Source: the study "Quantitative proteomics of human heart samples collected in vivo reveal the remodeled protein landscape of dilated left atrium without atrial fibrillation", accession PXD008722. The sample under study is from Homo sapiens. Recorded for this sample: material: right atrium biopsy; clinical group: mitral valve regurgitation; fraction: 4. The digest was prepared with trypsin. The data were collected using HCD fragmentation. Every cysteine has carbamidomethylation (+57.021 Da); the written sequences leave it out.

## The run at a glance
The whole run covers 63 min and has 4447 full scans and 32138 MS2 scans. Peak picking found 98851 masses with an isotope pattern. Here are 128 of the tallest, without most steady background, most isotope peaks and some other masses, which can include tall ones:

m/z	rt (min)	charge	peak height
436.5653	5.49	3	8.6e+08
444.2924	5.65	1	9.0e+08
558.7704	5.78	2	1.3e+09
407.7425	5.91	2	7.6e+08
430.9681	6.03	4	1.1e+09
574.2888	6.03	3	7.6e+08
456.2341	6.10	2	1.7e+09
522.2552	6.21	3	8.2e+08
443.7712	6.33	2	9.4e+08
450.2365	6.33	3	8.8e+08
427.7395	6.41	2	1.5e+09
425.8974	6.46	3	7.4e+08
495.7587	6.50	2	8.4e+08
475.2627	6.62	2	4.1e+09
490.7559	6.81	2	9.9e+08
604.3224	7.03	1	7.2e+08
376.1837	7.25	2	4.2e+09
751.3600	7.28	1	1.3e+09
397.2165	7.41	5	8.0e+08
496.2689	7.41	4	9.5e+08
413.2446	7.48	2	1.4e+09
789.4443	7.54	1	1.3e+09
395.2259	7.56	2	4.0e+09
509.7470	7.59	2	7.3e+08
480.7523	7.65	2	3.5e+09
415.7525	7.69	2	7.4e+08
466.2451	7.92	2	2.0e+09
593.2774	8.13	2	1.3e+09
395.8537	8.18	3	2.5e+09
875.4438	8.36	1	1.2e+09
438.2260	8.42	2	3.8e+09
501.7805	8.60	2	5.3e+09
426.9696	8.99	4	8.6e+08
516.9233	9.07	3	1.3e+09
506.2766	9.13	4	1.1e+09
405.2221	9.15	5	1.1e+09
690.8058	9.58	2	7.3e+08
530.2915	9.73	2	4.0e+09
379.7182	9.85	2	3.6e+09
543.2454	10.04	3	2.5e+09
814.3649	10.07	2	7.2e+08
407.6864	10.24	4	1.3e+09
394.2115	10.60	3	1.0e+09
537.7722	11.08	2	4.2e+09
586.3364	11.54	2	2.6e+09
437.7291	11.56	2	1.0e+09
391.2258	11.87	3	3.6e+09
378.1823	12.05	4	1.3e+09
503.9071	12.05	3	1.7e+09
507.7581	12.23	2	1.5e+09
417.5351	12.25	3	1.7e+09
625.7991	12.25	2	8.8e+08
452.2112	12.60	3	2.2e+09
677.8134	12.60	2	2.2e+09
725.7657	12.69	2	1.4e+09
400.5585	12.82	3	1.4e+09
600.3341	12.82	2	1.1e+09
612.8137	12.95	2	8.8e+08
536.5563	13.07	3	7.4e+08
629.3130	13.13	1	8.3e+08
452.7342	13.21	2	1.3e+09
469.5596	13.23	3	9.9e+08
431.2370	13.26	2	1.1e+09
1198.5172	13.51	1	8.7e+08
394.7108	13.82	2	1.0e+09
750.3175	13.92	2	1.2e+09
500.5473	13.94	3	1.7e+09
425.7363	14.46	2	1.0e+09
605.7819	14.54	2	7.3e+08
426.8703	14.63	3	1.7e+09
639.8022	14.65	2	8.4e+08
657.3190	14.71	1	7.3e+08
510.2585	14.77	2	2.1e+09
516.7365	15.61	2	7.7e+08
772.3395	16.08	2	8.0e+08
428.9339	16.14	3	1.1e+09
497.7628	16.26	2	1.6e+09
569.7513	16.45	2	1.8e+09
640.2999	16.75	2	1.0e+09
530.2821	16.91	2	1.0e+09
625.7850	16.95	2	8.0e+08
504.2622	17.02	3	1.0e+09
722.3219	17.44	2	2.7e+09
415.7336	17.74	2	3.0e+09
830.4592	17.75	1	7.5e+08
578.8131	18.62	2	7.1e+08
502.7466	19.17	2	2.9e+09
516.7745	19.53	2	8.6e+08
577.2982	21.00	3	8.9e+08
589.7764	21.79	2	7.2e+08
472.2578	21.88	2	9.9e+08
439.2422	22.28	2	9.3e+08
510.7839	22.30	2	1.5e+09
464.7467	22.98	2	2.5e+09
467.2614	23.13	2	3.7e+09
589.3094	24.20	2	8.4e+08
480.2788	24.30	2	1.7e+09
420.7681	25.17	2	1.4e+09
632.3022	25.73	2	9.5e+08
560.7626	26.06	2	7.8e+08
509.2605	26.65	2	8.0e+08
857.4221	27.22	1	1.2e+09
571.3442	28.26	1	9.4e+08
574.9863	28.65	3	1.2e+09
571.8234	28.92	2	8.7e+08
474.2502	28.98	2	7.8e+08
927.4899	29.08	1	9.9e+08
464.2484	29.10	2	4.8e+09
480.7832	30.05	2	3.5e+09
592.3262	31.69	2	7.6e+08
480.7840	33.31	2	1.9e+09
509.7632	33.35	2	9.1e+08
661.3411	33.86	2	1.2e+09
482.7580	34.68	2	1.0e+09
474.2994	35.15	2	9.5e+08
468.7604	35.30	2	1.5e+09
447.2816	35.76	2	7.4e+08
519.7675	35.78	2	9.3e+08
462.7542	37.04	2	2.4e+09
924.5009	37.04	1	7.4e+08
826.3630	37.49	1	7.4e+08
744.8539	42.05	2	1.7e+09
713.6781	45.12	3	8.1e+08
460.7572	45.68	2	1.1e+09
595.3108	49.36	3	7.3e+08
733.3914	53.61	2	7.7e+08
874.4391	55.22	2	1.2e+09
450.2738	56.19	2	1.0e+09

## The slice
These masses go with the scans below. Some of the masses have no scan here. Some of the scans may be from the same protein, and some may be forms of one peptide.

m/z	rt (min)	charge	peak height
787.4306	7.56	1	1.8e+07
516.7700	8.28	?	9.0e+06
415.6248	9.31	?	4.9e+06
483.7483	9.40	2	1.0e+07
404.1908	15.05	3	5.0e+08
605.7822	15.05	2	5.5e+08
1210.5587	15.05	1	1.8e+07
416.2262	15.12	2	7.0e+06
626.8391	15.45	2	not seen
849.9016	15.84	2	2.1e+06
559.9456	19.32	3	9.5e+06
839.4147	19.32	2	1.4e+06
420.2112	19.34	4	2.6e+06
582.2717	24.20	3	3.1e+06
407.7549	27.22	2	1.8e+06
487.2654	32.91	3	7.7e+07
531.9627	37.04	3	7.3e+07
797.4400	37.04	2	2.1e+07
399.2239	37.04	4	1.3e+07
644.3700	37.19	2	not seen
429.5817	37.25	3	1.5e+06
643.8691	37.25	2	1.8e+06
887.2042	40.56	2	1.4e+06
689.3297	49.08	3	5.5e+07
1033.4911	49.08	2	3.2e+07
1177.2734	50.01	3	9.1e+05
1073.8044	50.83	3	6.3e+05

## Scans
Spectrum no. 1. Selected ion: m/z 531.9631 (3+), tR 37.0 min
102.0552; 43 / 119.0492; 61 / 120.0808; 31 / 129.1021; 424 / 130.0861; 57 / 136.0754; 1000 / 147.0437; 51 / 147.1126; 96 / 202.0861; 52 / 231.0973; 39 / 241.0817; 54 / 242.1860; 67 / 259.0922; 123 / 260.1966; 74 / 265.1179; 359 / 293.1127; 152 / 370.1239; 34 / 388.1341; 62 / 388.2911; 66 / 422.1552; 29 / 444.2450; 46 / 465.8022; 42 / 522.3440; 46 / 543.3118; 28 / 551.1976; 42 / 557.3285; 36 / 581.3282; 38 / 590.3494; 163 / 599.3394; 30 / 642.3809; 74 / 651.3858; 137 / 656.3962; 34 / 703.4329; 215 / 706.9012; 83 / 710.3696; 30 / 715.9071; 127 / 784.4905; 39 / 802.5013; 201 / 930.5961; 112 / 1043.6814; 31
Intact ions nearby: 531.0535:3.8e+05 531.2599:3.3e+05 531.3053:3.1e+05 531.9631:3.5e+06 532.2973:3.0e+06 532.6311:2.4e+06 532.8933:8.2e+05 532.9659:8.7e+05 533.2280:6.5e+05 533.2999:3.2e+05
Rank 1: YEEEIKVLSDKLK
ID confidence: 99%
Alternatives: none
Protein: Tropomyosin alpha-1 chain (TPM1, P09493)
Explained peaks: imm. E at 102.0552, y1-H2O at 129.1021, y1-NH3 at 130.0861, imm. Y at 136.0754, y1 at 147.1126, int EE-CO at 231.0973, int EE-H2O at 241.0817, y2-H2O at 242.1860, int EE at 259.0922, y2 at 260.1966, a2 at 265.1179, b2 at 293.1127, int EEE-H2O at 370.1239, int EEE at 388.1341, y3 at 388.2911, b3 at 422.1552, int LSDK at 444.2450, y8^2 at 465.8022, y9^2 at 522.3440, b4 at 551.1976, y5 at 590.3494, y11-H2O^2 at 642.3809, y11^2 at 651.3858, y6 at 703.4329, y12-H2O^2 at 706.9012, y12^2 at 715.9071, y7-H2O at 784.4905, y7 at 802.5013, y8 at 930.5961, y9 at 1043.6814

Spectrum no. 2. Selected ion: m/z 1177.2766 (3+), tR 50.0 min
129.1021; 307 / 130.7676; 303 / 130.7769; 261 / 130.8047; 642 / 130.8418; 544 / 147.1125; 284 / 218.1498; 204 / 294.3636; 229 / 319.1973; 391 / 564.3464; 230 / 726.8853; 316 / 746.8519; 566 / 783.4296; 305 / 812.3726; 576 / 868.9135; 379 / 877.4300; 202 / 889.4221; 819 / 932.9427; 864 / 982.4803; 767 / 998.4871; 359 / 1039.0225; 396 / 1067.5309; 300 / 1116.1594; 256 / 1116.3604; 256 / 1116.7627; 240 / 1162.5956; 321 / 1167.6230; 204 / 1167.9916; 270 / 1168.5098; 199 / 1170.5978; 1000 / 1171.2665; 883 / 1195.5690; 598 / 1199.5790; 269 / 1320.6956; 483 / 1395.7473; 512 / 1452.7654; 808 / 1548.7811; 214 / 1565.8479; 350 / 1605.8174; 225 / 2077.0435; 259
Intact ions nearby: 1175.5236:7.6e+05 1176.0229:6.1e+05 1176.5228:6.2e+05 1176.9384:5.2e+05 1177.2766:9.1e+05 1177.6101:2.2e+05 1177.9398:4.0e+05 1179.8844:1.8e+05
Rank 1: ARVHVSEEGTEPEAMLQVLGPKPALPAGTEDTAK selected as M+1
ID confidence: 90%
Alternatives: none
Protein: Gelsolin (GSN, P06396)
Explained peaks: y1-H2O at 129.1021, y1 at 147.1125, y2 at 218.1498, y3 at 319.1973, y15^2 at 726.8853, b14^2 at 746.8519, y16^2 at 783.4296, b15^2 at 812.3726, b16^2 at 868.9135, y9 at 889.4221, b17^2 at 932.9427, b18^2 at 982.4803, b19^2 at 1039.0225, b20^2 at 1067.5309, y23^2 at 1167.6230, y12 at 1170.5978, p-NH3^3 at 1171.2665, b11 at 1195.5690, b25^2 at 1320.6956, y14 at 1395.7473, y15 at 1452.7654, y16 at 1565.8479, b31^2 at 1605.8174, b19 at 2077.0435

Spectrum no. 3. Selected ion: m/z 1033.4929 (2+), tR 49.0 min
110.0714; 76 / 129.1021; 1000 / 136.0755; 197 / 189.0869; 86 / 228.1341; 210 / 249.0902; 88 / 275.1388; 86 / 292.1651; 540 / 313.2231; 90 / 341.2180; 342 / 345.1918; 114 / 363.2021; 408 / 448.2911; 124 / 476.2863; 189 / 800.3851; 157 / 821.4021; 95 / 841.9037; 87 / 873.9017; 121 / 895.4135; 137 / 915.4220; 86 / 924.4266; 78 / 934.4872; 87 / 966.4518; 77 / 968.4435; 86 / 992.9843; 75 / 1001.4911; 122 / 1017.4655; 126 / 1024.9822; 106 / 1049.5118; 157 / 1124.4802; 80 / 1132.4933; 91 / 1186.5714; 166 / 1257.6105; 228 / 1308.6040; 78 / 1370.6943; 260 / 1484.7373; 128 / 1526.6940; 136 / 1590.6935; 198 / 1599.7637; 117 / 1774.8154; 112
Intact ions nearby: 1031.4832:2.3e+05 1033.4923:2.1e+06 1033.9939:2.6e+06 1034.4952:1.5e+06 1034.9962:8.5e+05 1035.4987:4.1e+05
Rank 1: YKAISEELDHALNDM(+15.99)TSI
ID confidence: 99%
Alternatives: none
Protein: Tropomyosin alpha-1 chain (TPM1, P09493) (or a close relative)
Explained peaks: imm. H at 110.0714, imm. Y at 136.0755, int TS at 189.0869, int LN at 228.1341, int M(+15.99)T at 249.0902, b2-NH3 at 275.1388, b2 at 292.1651, int KAI at 313.2231, b3-H2O at 345.1918, b3 at 363.2021, a4 at 448.2911, b4 at 476.2863, b14^2 at 800.3851, b7 at 821.4021, b15^2 at 873.9017, b16-H2O^2 at 915.4220, b16^2 at 924.4266, b8 at 934.4872, p-CH4SO^2 at 1001.4911, y9 at 1017.4655, p-NH3^2 at 1024.9822, b9 at 1049.5118, y10 at 1132.4933, b10 at 1186.5714, b11 at 1257.6105, b12 at 1370.6943, b13 at 1484.7373, y14-CH4SO at 1526.6940, y14 at 1590.6935, b14 at 1599.7637, y16 at 1774.8154

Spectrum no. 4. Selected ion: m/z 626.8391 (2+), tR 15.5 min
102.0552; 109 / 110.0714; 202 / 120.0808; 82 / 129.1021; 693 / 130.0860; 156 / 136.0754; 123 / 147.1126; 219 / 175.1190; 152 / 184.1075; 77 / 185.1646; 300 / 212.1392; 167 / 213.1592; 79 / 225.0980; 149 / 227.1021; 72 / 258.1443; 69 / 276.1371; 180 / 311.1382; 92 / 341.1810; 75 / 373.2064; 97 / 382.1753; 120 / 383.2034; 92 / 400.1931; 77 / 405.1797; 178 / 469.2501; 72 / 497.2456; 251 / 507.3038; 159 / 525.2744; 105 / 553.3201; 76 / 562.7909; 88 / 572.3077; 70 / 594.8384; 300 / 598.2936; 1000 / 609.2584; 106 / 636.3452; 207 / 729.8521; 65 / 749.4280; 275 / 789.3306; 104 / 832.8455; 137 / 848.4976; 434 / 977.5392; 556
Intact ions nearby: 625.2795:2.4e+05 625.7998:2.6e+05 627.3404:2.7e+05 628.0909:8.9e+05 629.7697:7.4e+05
Rank 1: M(+15.99)KEVLEGFRK
ID confidence: 99%
Alternatives: none
Protein: Transforming acidic coiled-coil-containing protein 2 (TACC2, O95359)
Explained peaks: imm. E at 102.0552, imm. F at 120.0808, y1-H2O at 129.1021, y1-NH3 at 130.0860, y1 at 147.1126, b2-CH4SO at 212.1392, b2 at 276.1371, b3-CH4SO at 341.1810, b3 at 405.1797, y4 at 507.3038, y9^2 at 553.3201, p-CH4SO^2 at 594.8384, y5 at 636.3452, y6 at 749.4280, y7 at 848.4976, y8 at 977.5392

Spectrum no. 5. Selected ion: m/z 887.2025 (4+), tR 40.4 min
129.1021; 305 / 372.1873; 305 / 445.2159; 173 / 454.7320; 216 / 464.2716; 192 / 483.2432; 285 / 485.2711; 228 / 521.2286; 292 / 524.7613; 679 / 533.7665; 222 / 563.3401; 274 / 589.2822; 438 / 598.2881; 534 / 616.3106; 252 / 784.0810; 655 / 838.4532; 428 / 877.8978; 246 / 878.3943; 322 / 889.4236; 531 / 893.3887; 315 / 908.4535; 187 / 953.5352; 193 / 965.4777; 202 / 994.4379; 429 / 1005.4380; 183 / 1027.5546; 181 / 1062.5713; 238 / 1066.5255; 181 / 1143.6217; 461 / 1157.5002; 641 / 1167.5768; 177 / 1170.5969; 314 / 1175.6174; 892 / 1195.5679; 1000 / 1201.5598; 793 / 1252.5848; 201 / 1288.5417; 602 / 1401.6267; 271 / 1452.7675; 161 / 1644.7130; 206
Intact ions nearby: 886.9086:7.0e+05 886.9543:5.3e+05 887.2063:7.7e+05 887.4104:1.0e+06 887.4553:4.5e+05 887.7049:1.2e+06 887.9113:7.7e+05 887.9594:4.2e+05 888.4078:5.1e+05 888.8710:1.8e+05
Rank 1: ARVHVSEEGTEPEAM(+15.99)LQVLGPKPALPAGTEDTAK selected as M+1
ID confidence: 90%
Alternatives: none
Protein: Gelsolin (GSN, P06396)
Explained peaks: y1-H2O at 129.1021, y9^2 at 445.2159, b8^2 at 454.7320, b4 at 464.2716, b9^2 at 483.2432, b10-H2O^2 at 524.7613, b10^2 at 533.7665, b5 at 563.3401, b11-H2O^2 at 589.2822, b11^2 at 598.2881, y23^3 at 784.0810, y9 at 889.4236, b8 at 908.4535, y19^2 at 953.5352, b9 at 965.4777, y21^2 at 1062.5713, b10 at 1066.5255, y23-CH4SO^2 at 1143.6217, a11 at 1167.5768, y12 at 1170.5969, y23^2 at 1175.6174, b11 at 1195.5679, y15 at 1452.7675

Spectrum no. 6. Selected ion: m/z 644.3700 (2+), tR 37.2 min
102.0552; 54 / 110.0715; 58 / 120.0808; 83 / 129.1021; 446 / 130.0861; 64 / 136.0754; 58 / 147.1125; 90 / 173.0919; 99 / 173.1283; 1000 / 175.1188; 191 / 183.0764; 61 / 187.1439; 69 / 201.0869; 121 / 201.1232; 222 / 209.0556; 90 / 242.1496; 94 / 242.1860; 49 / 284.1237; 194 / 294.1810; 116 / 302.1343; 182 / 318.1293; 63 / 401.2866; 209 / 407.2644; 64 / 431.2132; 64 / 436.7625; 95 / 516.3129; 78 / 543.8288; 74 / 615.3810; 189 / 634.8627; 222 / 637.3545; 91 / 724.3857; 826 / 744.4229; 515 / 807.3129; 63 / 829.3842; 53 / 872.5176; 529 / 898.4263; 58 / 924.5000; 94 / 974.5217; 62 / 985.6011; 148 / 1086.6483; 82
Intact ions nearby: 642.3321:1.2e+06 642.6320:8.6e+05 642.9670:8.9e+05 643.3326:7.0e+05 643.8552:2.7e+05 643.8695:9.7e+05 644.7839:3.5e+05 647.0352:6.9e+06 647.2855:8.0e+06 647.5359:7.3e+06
Rank 1: EATLKEVDILR selected as M+1
ID confidence: 99%
Alternatives: none
Protein: Phosphorylase b kinase gamma catalytic chain, skeletal muscle/heart isoform (PHKG1, Q16816)
Explained peaks: a1 at 102.0552, a2 at 173.0919, y1 at 175.1188, b2-H2O at 183.0764, b2 at 201.0869, int LK at 242.1860, b3-H2O at 284.1237, b3 at 302.1343, y3 at 401.2866, y7^2 at 436.7625, y4 at 516.3129, y9^2 at 543.8288, y5 at 615.3810, p-H2O^2 at 634.8627, y6 at 744.4229, y7 at 872.5176, y8 at 985.6011, y9 at 1086.6483

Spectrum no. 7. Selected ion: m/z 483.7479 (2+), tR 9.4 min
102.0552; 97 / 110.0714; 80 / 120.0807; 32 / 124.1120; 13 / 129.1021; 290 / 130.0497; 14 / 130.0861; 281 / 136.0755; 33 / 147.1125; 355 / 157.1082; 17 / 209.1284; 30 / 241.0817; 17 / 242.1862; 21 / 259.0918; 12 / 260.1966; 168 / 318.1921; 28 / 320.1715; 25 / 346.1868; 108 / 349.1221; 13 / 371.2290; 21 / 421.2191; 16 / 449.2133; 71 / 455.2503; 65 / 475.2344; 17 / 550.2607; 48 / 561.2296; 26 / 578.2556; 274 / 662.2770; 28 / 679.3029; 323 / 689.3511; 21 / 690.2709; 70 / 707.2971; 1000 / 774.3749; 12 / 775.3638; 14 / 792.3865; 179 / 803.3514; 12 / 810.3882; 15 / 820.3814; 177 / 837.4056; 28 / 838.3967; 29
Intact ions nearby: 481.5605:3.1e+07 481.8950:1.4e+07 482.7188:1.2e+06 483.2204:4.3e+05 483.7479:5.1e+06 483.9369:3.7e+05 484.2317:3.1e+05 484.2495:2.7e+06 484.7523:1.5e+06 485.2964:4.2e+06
Rank 1: RYEEEIK
ID confidence: 99%
Alternatives: none
Protein: Tropomyosin alpha-1 chain (TPM1, P09493)
Explained peaks: imm. E at 102.0552, y1-H2O at 129.1021, y1-NH3 at 130.0861, imm. Y at 136.0755, y1 at 147.1125, int EE-H2O at 241.0817, y2-H2O at 242.1862, int EE at 259.0918, y2 at 260.1966, b2 at 320.1715, y3-H2O at 371.2290, a3 at 421.2191, b3 at 449.2133, p-NH3^2 at 475.2344, a4 at 550.2607, b4-NH3 at 561.2296, b4 at 578.2556, a5 at 679.3029, b5-NH3 at 690.2709, b5 at 707.2971, a6 at 792.3865, b6-NH3 at 803.3514, y6 at 810.3882, b6 at 820.3814

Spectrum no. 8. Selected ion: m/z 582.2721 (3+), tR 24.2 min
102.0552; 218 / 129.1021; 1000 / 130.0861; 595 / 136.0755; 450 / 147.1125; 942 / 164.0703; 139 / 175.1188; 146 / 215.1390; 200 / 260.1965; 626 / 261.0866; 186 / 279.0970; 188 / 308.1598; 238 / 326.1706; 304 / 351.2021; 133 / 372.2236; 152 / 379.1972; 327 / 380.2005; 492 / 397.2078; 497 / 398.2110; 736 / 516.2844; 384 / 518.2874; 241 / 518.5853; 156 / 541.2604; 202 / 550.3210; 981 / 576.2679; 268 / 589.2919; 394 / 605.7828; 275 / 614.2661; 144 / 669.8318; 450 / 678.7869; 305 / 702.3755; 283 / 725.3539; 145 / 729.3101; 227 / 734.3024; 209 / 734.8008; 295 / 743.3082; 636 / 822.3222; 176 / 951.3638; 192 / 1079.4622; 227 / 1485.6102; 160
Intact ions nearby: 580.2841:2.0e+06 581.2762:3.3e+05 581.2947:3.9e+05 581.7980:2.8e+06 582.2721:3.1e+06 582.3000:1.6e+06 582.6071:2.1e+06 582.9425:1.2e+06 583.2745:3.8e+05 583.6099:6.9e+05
Rank 1: (+27.99)-YSQKEDRYEEEIK
ID confidence: 50%
Alternatives: YS(+27.99)QKEDRYEEEIK (40%)
These differ only in where the modification sits.
Protein: Tropomyosin alpha-1 chain (TPM1, P09493)
Explained peaks, assuming the first: imm. E at 102.0552, y1-H2O at 129.1021, y1-NH3 at 130.0861, imm. Y at 136.0755, y1 at 147.1125, a1 at 164.0703, y2 at 260.1965, b2-H2O at 261.0866, b2 at 279.0970, y12^3 at 518.5853, y8^2 at 541.2604, p-H2O^3 at 576.2679, y9^2 at 605.7828, b9^2 at 614.2661, y10^2 at 669.8318, b10^2 at 678.7869, b11-H2O^2 at 734.3024, b11-NH3^2 at 734.8008, b11^2 at 743.3082, b11 at 1485.6102

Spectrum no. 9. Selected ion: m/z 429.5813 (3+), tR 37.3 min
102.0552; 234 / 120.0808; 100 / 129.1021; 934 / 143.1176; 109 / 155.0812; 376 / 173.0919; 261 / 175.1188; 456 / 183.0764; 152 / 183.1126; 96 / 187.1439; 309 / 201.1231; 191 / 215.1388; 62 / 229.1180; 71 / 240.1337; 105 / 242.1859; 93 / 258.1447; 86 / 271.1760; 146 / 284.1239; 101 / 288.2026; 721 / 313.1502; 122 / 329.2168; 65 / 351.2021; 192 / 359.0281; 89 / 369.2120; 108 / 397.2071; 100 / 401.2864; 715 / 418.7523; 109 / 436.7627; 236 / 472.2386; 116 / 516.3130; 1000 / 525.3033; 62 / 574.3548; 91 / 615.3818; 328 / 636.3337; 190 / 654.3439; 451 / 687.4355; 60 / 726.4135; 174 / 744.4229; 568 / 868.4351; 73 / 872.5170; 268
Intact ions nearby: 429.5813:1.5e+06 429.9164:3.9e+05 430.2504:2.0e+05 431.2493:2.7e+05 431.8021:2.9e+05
Rank 1: EATLKEVDILR
ID confidence: 99%
Alternatives: none
Protein: Phosphorylase b kinase gamma catalytic chain, skeletal muscle/heart isoform (PHKG1, Q16816)
Explained peaks: a1 at 102.0552, a2 at 173.0919, y1 at 175.1188, b2-H2O at 183.0764, int TL-CO at 187.1439, int EV-CO at 201.1231, int TL at 215.1388, int EV at 229.1180, int KE-H2O at 240.1337, int LK at 242.1859, int KE at 258.1447, y2-NH3 at 271.1760, b3-H2O at 284.1239, y2 at 288.2026, b4-H2O at 397.2071, y3 at 401.2864, y7^2 at 436.7627, int KEVD at 472.2386, y4 at 516.3130, b5-H2O at 525.3033, y5 at 615.3818, b6-H2O at 654.3439, y6-H2O at 726.4135, y6 at 744.4229, b8-H2O at 868.4351, y7 at 872.5170

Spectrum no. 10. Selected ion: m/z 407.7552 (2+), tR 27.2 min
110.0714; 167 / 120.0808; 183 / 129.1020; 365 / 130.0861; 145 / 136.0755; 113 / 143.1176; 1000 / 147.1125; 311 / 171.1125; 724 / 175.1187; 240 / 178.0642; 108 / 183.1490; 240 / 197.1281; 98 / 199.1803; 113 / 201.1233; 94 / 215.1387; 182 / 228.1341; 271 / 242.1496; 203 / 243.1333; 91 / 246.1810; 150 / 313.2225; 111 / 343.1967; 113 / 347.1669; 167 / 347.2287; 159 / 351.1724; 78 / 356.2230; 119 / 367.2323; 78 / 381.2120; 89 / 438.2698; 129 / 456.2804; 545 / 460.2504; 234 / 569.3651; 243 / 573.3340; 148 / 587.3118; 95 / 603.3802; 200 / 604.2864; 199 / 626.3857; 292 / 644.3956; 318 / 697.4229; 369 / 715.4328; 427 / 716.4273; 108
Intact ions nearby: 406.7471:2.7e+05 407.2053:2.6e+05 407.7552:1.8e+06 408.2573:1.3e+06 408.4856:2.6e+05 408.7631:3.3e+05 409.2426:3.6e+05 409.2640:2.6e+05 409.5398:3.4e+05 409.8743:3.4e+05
Rank 1: VGAIVEVK
ID confidence: 50%
Alternatives: VAVGEIVK (15%); VAGIVEVK (15%)
Protein: AT-rich interactive domain-containing protein 4B (ARID4B, Q4LE39), if the peptide is right
Explained peaks, assuming the first: a2 at 129.1020, y1-NH3 at 130.0861, y1 at 147.1125, b3 at 228.1341, int GAI at 242.1496, y2 at 246.1810, y4-H2O at 456.2804, y5-H2O at 569.3651, y7-H2O at 697.4229, y7 at 715.4328

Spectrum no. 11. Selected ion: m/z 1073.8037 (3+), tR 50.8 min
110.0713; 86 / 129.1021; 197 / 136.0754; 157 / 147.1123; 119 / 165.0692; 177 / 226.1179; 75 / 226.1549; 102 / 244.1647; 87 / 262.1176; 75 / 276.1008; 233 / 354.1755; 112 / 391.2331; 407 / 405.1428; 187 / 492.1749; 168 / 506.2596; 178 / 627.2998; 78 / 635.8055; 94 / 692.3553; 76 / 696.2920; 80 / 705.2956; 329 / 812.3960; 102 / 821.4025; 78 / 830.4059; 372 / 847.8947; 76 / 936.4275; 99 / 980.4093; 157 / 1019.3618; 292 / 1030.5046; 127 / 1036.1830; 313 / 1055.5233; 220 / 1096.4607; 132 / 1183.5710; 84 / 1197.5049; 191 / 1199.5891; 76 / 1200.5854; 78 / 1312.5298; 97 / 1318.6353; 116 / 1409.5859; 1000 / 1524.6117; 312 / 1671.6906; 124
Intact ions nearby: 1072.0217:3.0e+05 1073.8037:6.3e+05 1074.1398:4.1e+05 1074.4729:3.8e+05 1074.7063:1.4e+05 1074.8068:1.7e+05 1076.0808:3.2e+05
Rank 1: M(+15.99)QESPKLPQQSYNFDPDTCDESVDPFK selected as M+1
ID confidence: 99%
Alternatives: none
Protein: Transforming acidic coiled-coil-containing protein 2 (TACC2, O95359)
Explained peaks: y1-H2O at 129.1021, imm. Y at 136.0754, y1 at 147.1123, int PQ at 226.1179, int PK at 226.1549, int NF at 262.1176, b2 at 276.1008, int PQQ at 354.1755, y3 at 391.2331, b3 at 405.1428, b4 at 492.1749, y4 at 506.2596, b11-NH3^2 at 627.2998, b11^2 at 635.8055, y6 at 692.3553, y12-H2O^2 at 696.2920, y12^2 at 705.2956, b7-H2O at 812.3960, y7 at 821.4025, b7 at 830.4059, b14^2 at 847.8947, y8 at 936.4275, b9 at 1055.5233, y9 at 1096.4607, b10 at 1183.5710, y10 at 1197.5049, y11 at 1312.5298, y12 at 1409.5859, y13 at 1524.6117, y14 at 1671.6906

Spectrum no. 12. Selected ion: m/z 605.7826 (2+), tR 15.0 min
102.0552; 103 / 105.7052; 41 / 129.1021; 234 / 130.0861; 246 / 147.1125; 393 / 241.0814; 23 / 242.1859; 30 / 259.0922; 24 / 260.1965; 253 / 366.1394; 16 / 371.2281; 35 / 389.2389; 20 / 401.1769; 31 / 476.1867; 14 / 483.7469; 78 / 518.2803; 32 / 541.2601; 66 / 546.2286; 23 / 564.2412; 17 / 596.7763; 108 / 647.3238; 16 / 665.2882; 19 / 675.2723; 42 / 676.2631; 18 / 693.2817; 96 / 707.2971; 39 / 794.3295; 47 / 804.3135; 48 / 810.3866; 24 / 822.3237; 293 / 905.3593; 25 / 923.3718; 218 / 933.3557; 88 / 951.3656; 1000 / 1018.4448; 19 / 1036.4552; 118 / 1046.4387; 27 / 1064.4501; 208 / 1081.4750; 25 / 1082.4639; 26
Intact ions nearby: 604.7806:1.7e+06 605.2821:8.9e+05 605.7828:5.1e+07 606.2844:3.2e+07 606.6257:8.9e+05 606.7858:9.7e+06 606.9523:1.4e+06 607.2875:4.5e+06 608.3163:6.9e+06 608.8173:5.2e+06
Compared with scan 7, this peptide measures about 244.07 Da heavier. Recurring here: that scan's y1, y2 and y6. Shifted by that mass: scan 7's b2 to 564.2412 (b4 here), b3 to 693.2817 (b5 here), b4 to 822.3237 (b6 here), b5 to 951.3656 (b7 here), b6 to 1064.4501 (b8 here).
Rank 1: EDRYEEEIK
ID confidence: 99%
Alternatives: none
Protein: Tropomyosin alpha-1 chain (TPM1, P09493)
Explained peaks: a1 at 102.0552, y1-H2O at 129.1021, y1-NH3 at 130.0861, y1 at 147.1125, int EE-H2O at 241.0814, y2-H2O at 242.1859, int EE at 259.0922, y2 at 260.1965, y3-H2O at 371.2281, y3 at 389.2389, b3 at 401.1769, b7^2 at 476.1867, y7^2 at 483.7469, y4 at 518.2803, y8^2 at 541.2601, b4-H2O at 546.2286, b4 at 564.2412, p-H2O^2 at 596.7763, y5 at 647.3238, a5 at 665.2882, b5-H2O at 675.2723, b5 at 693.2817, a6 at 794.3295, b6-H2O at 804.3135, y6 at 810.3866, b6 at 822.3237, a7 at 923.3718, b7-H2O at 933.3557, b7 at 951.3656, a8 at 1036.4552, b8-H2O at 1046.4387, b8 at 1064.4501

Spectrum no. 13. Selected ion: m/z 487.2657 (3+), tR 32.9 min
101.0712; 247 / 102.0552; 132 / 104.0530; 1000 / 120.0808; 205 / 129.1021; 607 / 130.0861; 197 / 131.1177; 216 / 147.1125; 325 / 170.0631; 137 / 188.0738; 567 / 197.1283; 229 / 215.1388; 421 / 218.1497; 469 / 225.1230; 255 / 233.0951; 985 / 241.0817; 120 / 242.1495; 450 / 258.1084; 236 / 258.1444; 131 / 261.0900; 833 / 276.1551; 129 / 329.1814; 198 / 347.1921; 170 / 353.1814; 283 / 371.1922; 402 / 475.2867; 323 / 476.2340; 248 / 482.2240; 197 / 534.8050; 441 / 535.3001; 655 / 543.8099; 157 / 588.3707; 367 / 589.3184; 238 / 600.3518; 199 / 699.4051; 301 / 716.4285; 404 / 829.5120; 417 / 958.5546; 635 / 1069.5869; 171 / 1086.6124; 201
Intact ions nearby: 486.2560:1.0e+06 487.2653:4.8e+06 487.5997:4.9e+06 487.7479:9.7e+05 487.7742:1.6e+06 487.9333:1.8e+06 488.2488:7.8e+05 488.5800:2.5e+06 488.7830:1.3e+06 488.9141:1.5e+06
Rank 1: MELQEIQLKEAK
ID confidence: 50%
Alternatives: MEIQEIQLKEAK (50%)
These differ only by I and L, which have the same mass.
Protein: Tropomyosin alpha-1 chain (TPM1, P09493) (or a close relative)
Explained peaks, assuming the first: imm. Q at 101.0712, imm. E at 102.0552, imm. M at 104.0530, y1-H2O at 129.1021, y1-NH3 at 130.0861, y1 at 147.1125, y2 at 218.1497, a2 at 233.0951, int LQ at 242.1495, int QE at 258.1084, int KE at 258.1444, b2 at 261.0900, y3-H2O at 329.1814, y3 at 347.1921, int ELQ-H2O at 353.1814, int ELQ at 371.1922, y4 at 475.2867, y9-H2O^2 at 534.8050, y9-NH3^2 at 535.3001, y9^2 at 543.8099, y5 at 588.3707, y10^2 at 600.3518, y6-NH3 at 699.4051, y6 at 716.4285, y7 at 829.5120, y8 at 958.5546, y9-NH3 at 1069.5869, y9 at 1086.6124

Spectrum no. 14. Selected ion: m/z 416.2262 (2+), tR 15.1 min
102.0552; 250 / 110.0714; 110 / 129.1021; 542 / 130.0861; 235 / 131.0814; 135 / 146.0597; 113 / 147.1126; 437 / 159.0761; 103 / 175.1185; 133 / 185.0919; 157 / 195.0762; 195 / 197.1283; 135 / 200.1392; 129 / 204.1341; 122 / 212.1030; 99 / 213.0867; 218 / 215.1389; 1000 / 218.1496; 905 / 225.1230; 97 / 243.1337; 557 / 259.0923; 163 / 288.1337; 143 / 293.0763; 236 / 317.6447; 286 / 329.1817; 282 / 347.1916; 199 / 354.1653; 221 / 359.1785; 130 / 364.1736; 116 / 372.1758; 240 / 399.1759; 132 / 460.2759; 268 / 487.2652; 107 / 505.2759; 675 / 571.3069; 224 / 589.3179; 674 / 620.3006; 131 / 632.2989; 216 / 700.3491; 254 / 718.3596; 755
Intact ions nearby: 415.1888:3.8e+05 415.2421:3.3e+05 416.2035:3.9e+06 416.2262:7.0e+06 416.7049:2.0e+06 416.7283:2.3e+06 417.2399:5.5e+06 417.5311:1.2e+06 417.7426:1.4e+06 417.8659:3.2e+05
Rank 1: LEELEAK
ID confidence: 85%
Alternatives: LEEIEAK (10%)
These differ only by I and L, which have the same mass.
Protein: Eukaryotic translation initiation factor 5B (EIF5B, O60841) (or a close relative)
Explained peaks, assuming the first: imm. E at 102.0552, y1-H2O at 129.1021, y1-NH3 at 130.0861, y1 at 147.1126, y2-H2O at 200.1392, a2 at 215.1389, y2 at 218.1496, b2-H2O at 225.1230, b2 at 243.1337, int EE at 259.0923, y3-H2O at 329.1817, y3 at 347.1916, b3-H2O at 354.1653, b3 at 372.1758, y4 at 460.2759, y5-H2O at 571.3069, y5 at 589.3179, y6-H2O at 700.3491, y6 at 718.3596

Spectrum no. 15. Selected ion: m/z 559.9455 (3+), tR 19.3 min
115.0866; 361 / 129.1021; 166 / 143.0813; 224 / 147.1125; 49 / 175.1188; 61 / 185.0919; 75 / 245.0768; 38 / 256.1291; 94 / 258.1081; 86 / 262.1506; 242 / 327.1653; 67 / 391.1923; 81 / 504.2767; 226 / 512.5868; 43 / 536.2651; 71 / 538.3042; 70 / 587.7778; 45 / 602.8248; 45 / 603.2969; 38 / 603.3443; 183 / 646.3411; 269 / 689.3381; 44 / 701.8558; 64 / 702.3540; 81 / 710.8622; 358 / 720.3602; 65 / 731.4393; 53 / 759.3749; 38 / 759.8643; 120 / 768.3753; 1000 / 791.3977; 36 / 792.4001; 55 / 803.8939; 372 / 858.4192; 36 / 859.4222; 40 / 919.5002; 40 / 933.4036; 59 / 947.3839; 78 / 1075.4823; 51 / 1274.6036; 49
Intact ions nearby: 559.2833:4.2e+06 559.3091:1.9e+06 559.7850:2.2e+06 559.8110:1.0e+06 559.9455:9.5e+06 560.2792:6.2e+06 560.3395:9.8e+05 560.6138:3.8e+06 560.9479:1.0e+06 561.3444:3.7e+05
Rank 1: AADESERGMKVIESR
ID confidence: 99%
Alternatives: none
Protein: Tropomyosin alpha-1 chain (TPM1, P09493)
Explained peaks: a2 at 115.0866, b2 at 143.0813, y1 at 175.1188, int DE at 245.0768, b3 at 258.1081, y2 at 262.1506, y3 at 391.1923, y4 at 504.2767, y13^3 at 512.5868, y14^3 at 536.2651, y9^2 at 538.3042, b11^2 at 587.7778, y10^2 at 602.8248, y5 at 603.3443, y11^2 at 646.3411, y12-H2O^2 at 701.8558, y12-NH3^2 at 702.3540, y12^2 at 710.8622, y6 at 731.4393, y13-H2O^2 at 759.3749, y13-NH3^2 at 759.8643, y13^2 at 768.3753, y14^2 at 803.8939, y8 at 919.5002, b9 at 947.3839, b10 at 1075.4823

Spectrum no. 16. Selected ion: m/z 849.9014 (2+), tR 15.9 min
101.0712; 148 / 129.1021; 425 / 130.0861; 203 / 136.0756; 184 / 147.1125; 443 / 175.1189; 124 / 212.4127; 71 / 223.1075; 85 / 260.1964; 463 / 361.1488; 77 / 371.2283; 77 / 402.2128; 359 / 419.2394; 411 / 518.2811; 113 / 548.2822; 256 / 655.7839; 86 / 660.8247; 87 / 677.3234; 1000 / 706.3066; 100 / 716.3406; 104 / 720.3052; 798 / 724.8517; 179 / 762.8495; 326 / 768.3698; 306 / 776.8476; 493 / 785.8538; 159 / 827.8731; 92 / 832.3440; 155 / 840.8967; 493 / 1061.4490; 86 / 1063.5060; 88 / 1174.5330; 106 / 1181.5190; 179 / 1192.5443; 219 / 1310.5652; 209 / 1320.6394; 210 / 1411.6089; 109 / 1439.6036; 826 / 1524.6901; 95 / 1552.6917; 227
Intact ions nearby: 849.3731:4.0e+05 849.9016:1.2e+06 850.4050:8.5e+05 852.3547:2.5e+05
Against scan 12, the neutral mass is about 488.24 Da heavier. Recurring here: scan 12's y1, y2 and y4. Shifted by that mass, divided by the ion's charge: scan 12's b5 to 1181.5190 (b9 here), b6 to 1310.5652 (b10 here), b7 to 1439.6036 (b11 here), b7^2 to 720.3052 (b11^2 here), b8 to 1552.6917 (b12 here).
Rank 1: YSQKED(-18.01)RYEEEIK
ID confidence: 70%
Alternatives: YSQKEDRYE(-18.01)EEIK (15%)
These differ only in where the modification sits.
Protein: Tropomyosin alpha-1 chain (TPM1, P09493)
Explained peaks, assuming the first: imm. Q at 101.0712, y1-H2O at 129.1021, y1-NH3 at 130.0861, imm. Y at 136.0756, y1 at 147.1125, a2 at 223.1075, y2 at 260.1964, b3-H2O at 361.1488, y3-H2O at 371.2283, y4 at 518.2811, b10^2 at 655.7839, y10^2 at 660.8247, y11-NH3^2 at 716.3406, b11^2 at 720.3052, y11^2 at 724.8517, y12^2 at 768.3698, b12^2 at 776.8476, p-H2O^2 at 840.8967, y8 at 1063.5060, y9-H2O at 1174.5330, b9 at 1181.5190, y9 at 1192.5443, b10 at 1310.5652, y10 at 1320.6394, a11 at 1411.6089, b11 at 1439.6036, a12 at 1524.6901, b12 at 1552.6917

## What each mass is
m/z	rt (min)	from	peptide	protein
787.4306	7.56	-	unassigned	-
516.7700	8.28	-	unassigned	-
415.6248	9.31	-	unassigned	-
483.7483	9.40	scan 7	RYEEEIK	TPM1
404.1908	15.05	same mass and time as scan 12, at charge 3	EDRYEEEIK	TPM1
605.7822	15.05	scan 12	EDRYEEEIK	TPM1
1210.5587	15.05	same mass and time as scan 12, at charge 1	EDRYEEEIK	TPM1
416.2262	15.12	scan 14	LEELEAK	EIF5B (or a close relative)
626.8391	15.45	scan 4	M(+15.99)KEVLEGFRK	TACC2
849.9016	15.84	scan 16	YSQKED(-18.01)RYEEEIK (site uncertain)	TPM1
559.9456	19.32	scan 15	AADESERGMKVIESR	TPM1
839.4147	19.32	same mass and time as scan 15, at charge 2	AADESERGMKVIESR	TPM1
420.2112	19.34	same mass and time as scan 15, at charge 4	AADESERGMKVIESR	TPM1
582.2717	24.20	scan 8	(+27.99)-YSQKEDRYEEEIK (site uncertain)	TPM1
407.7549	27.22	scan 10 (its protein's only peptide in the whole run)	VGAIVEVK (only a guess)	ARID4B, if the peptide is right (rests on one peptide)
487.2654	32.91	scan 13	MELQEIQLKEAK (I or L uncertain)	TPM1 (or a close relative)
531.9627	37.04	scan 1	YEEEIKVLSDKLK	TPM1
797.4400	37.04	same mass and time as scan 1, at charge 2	YEEEIKVLSDKLK	TPM1
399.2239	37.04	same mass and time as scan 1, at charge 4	YEEEIKVLSDKLK	TPM1
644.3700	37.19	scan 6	EATLKEVDILR selected as M+1	PHKG1
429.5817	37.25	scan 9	EATLKEVDILR	PHKG1
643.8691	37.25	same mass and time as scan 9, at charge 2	EATLKEVDILR	PHKG1
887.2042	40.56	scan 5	ARVHVSEEGTEPEAM(+15.99)LQVLGPKPALPAGTEDTAK selected as M+1	GSN
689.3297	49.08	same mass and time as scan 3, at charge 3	YKAISEELDHALNDM(+15.99)TSI	TPM1 (or a close relative)
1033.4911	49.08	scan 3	YKAISEELDHALNDM(+15.99)TSI	TPM1 (or a close relative)
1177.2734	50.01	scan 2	ARVHVSEEGTEPEAMLQVLGPKPALPAGTEDTAK selected as M+1	GSN
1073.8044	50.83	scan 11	M(+15.99)QESPKLPQQSYNFDPDTCDESVDPFK selected as M+1	TACC2

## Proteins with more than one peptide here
- Scans 1, 3, 7, 8, 12, 13, 15 and 16: 7 peptides of Tropomyosin alpha-1 chain (TPM1, P09493). These scans cover residues 119-133, 141-152, 214-233 and 267-284 of its 284 residues. 2 of the peptides could also come from a close relative.
- Scans 4 and 11: 2 peptides of Transforming acidic coiled-coil-containing protein 2 (TACC2, O95359). These scans cover residues 2356-2382 and 2842-2851 of its 2948 residues.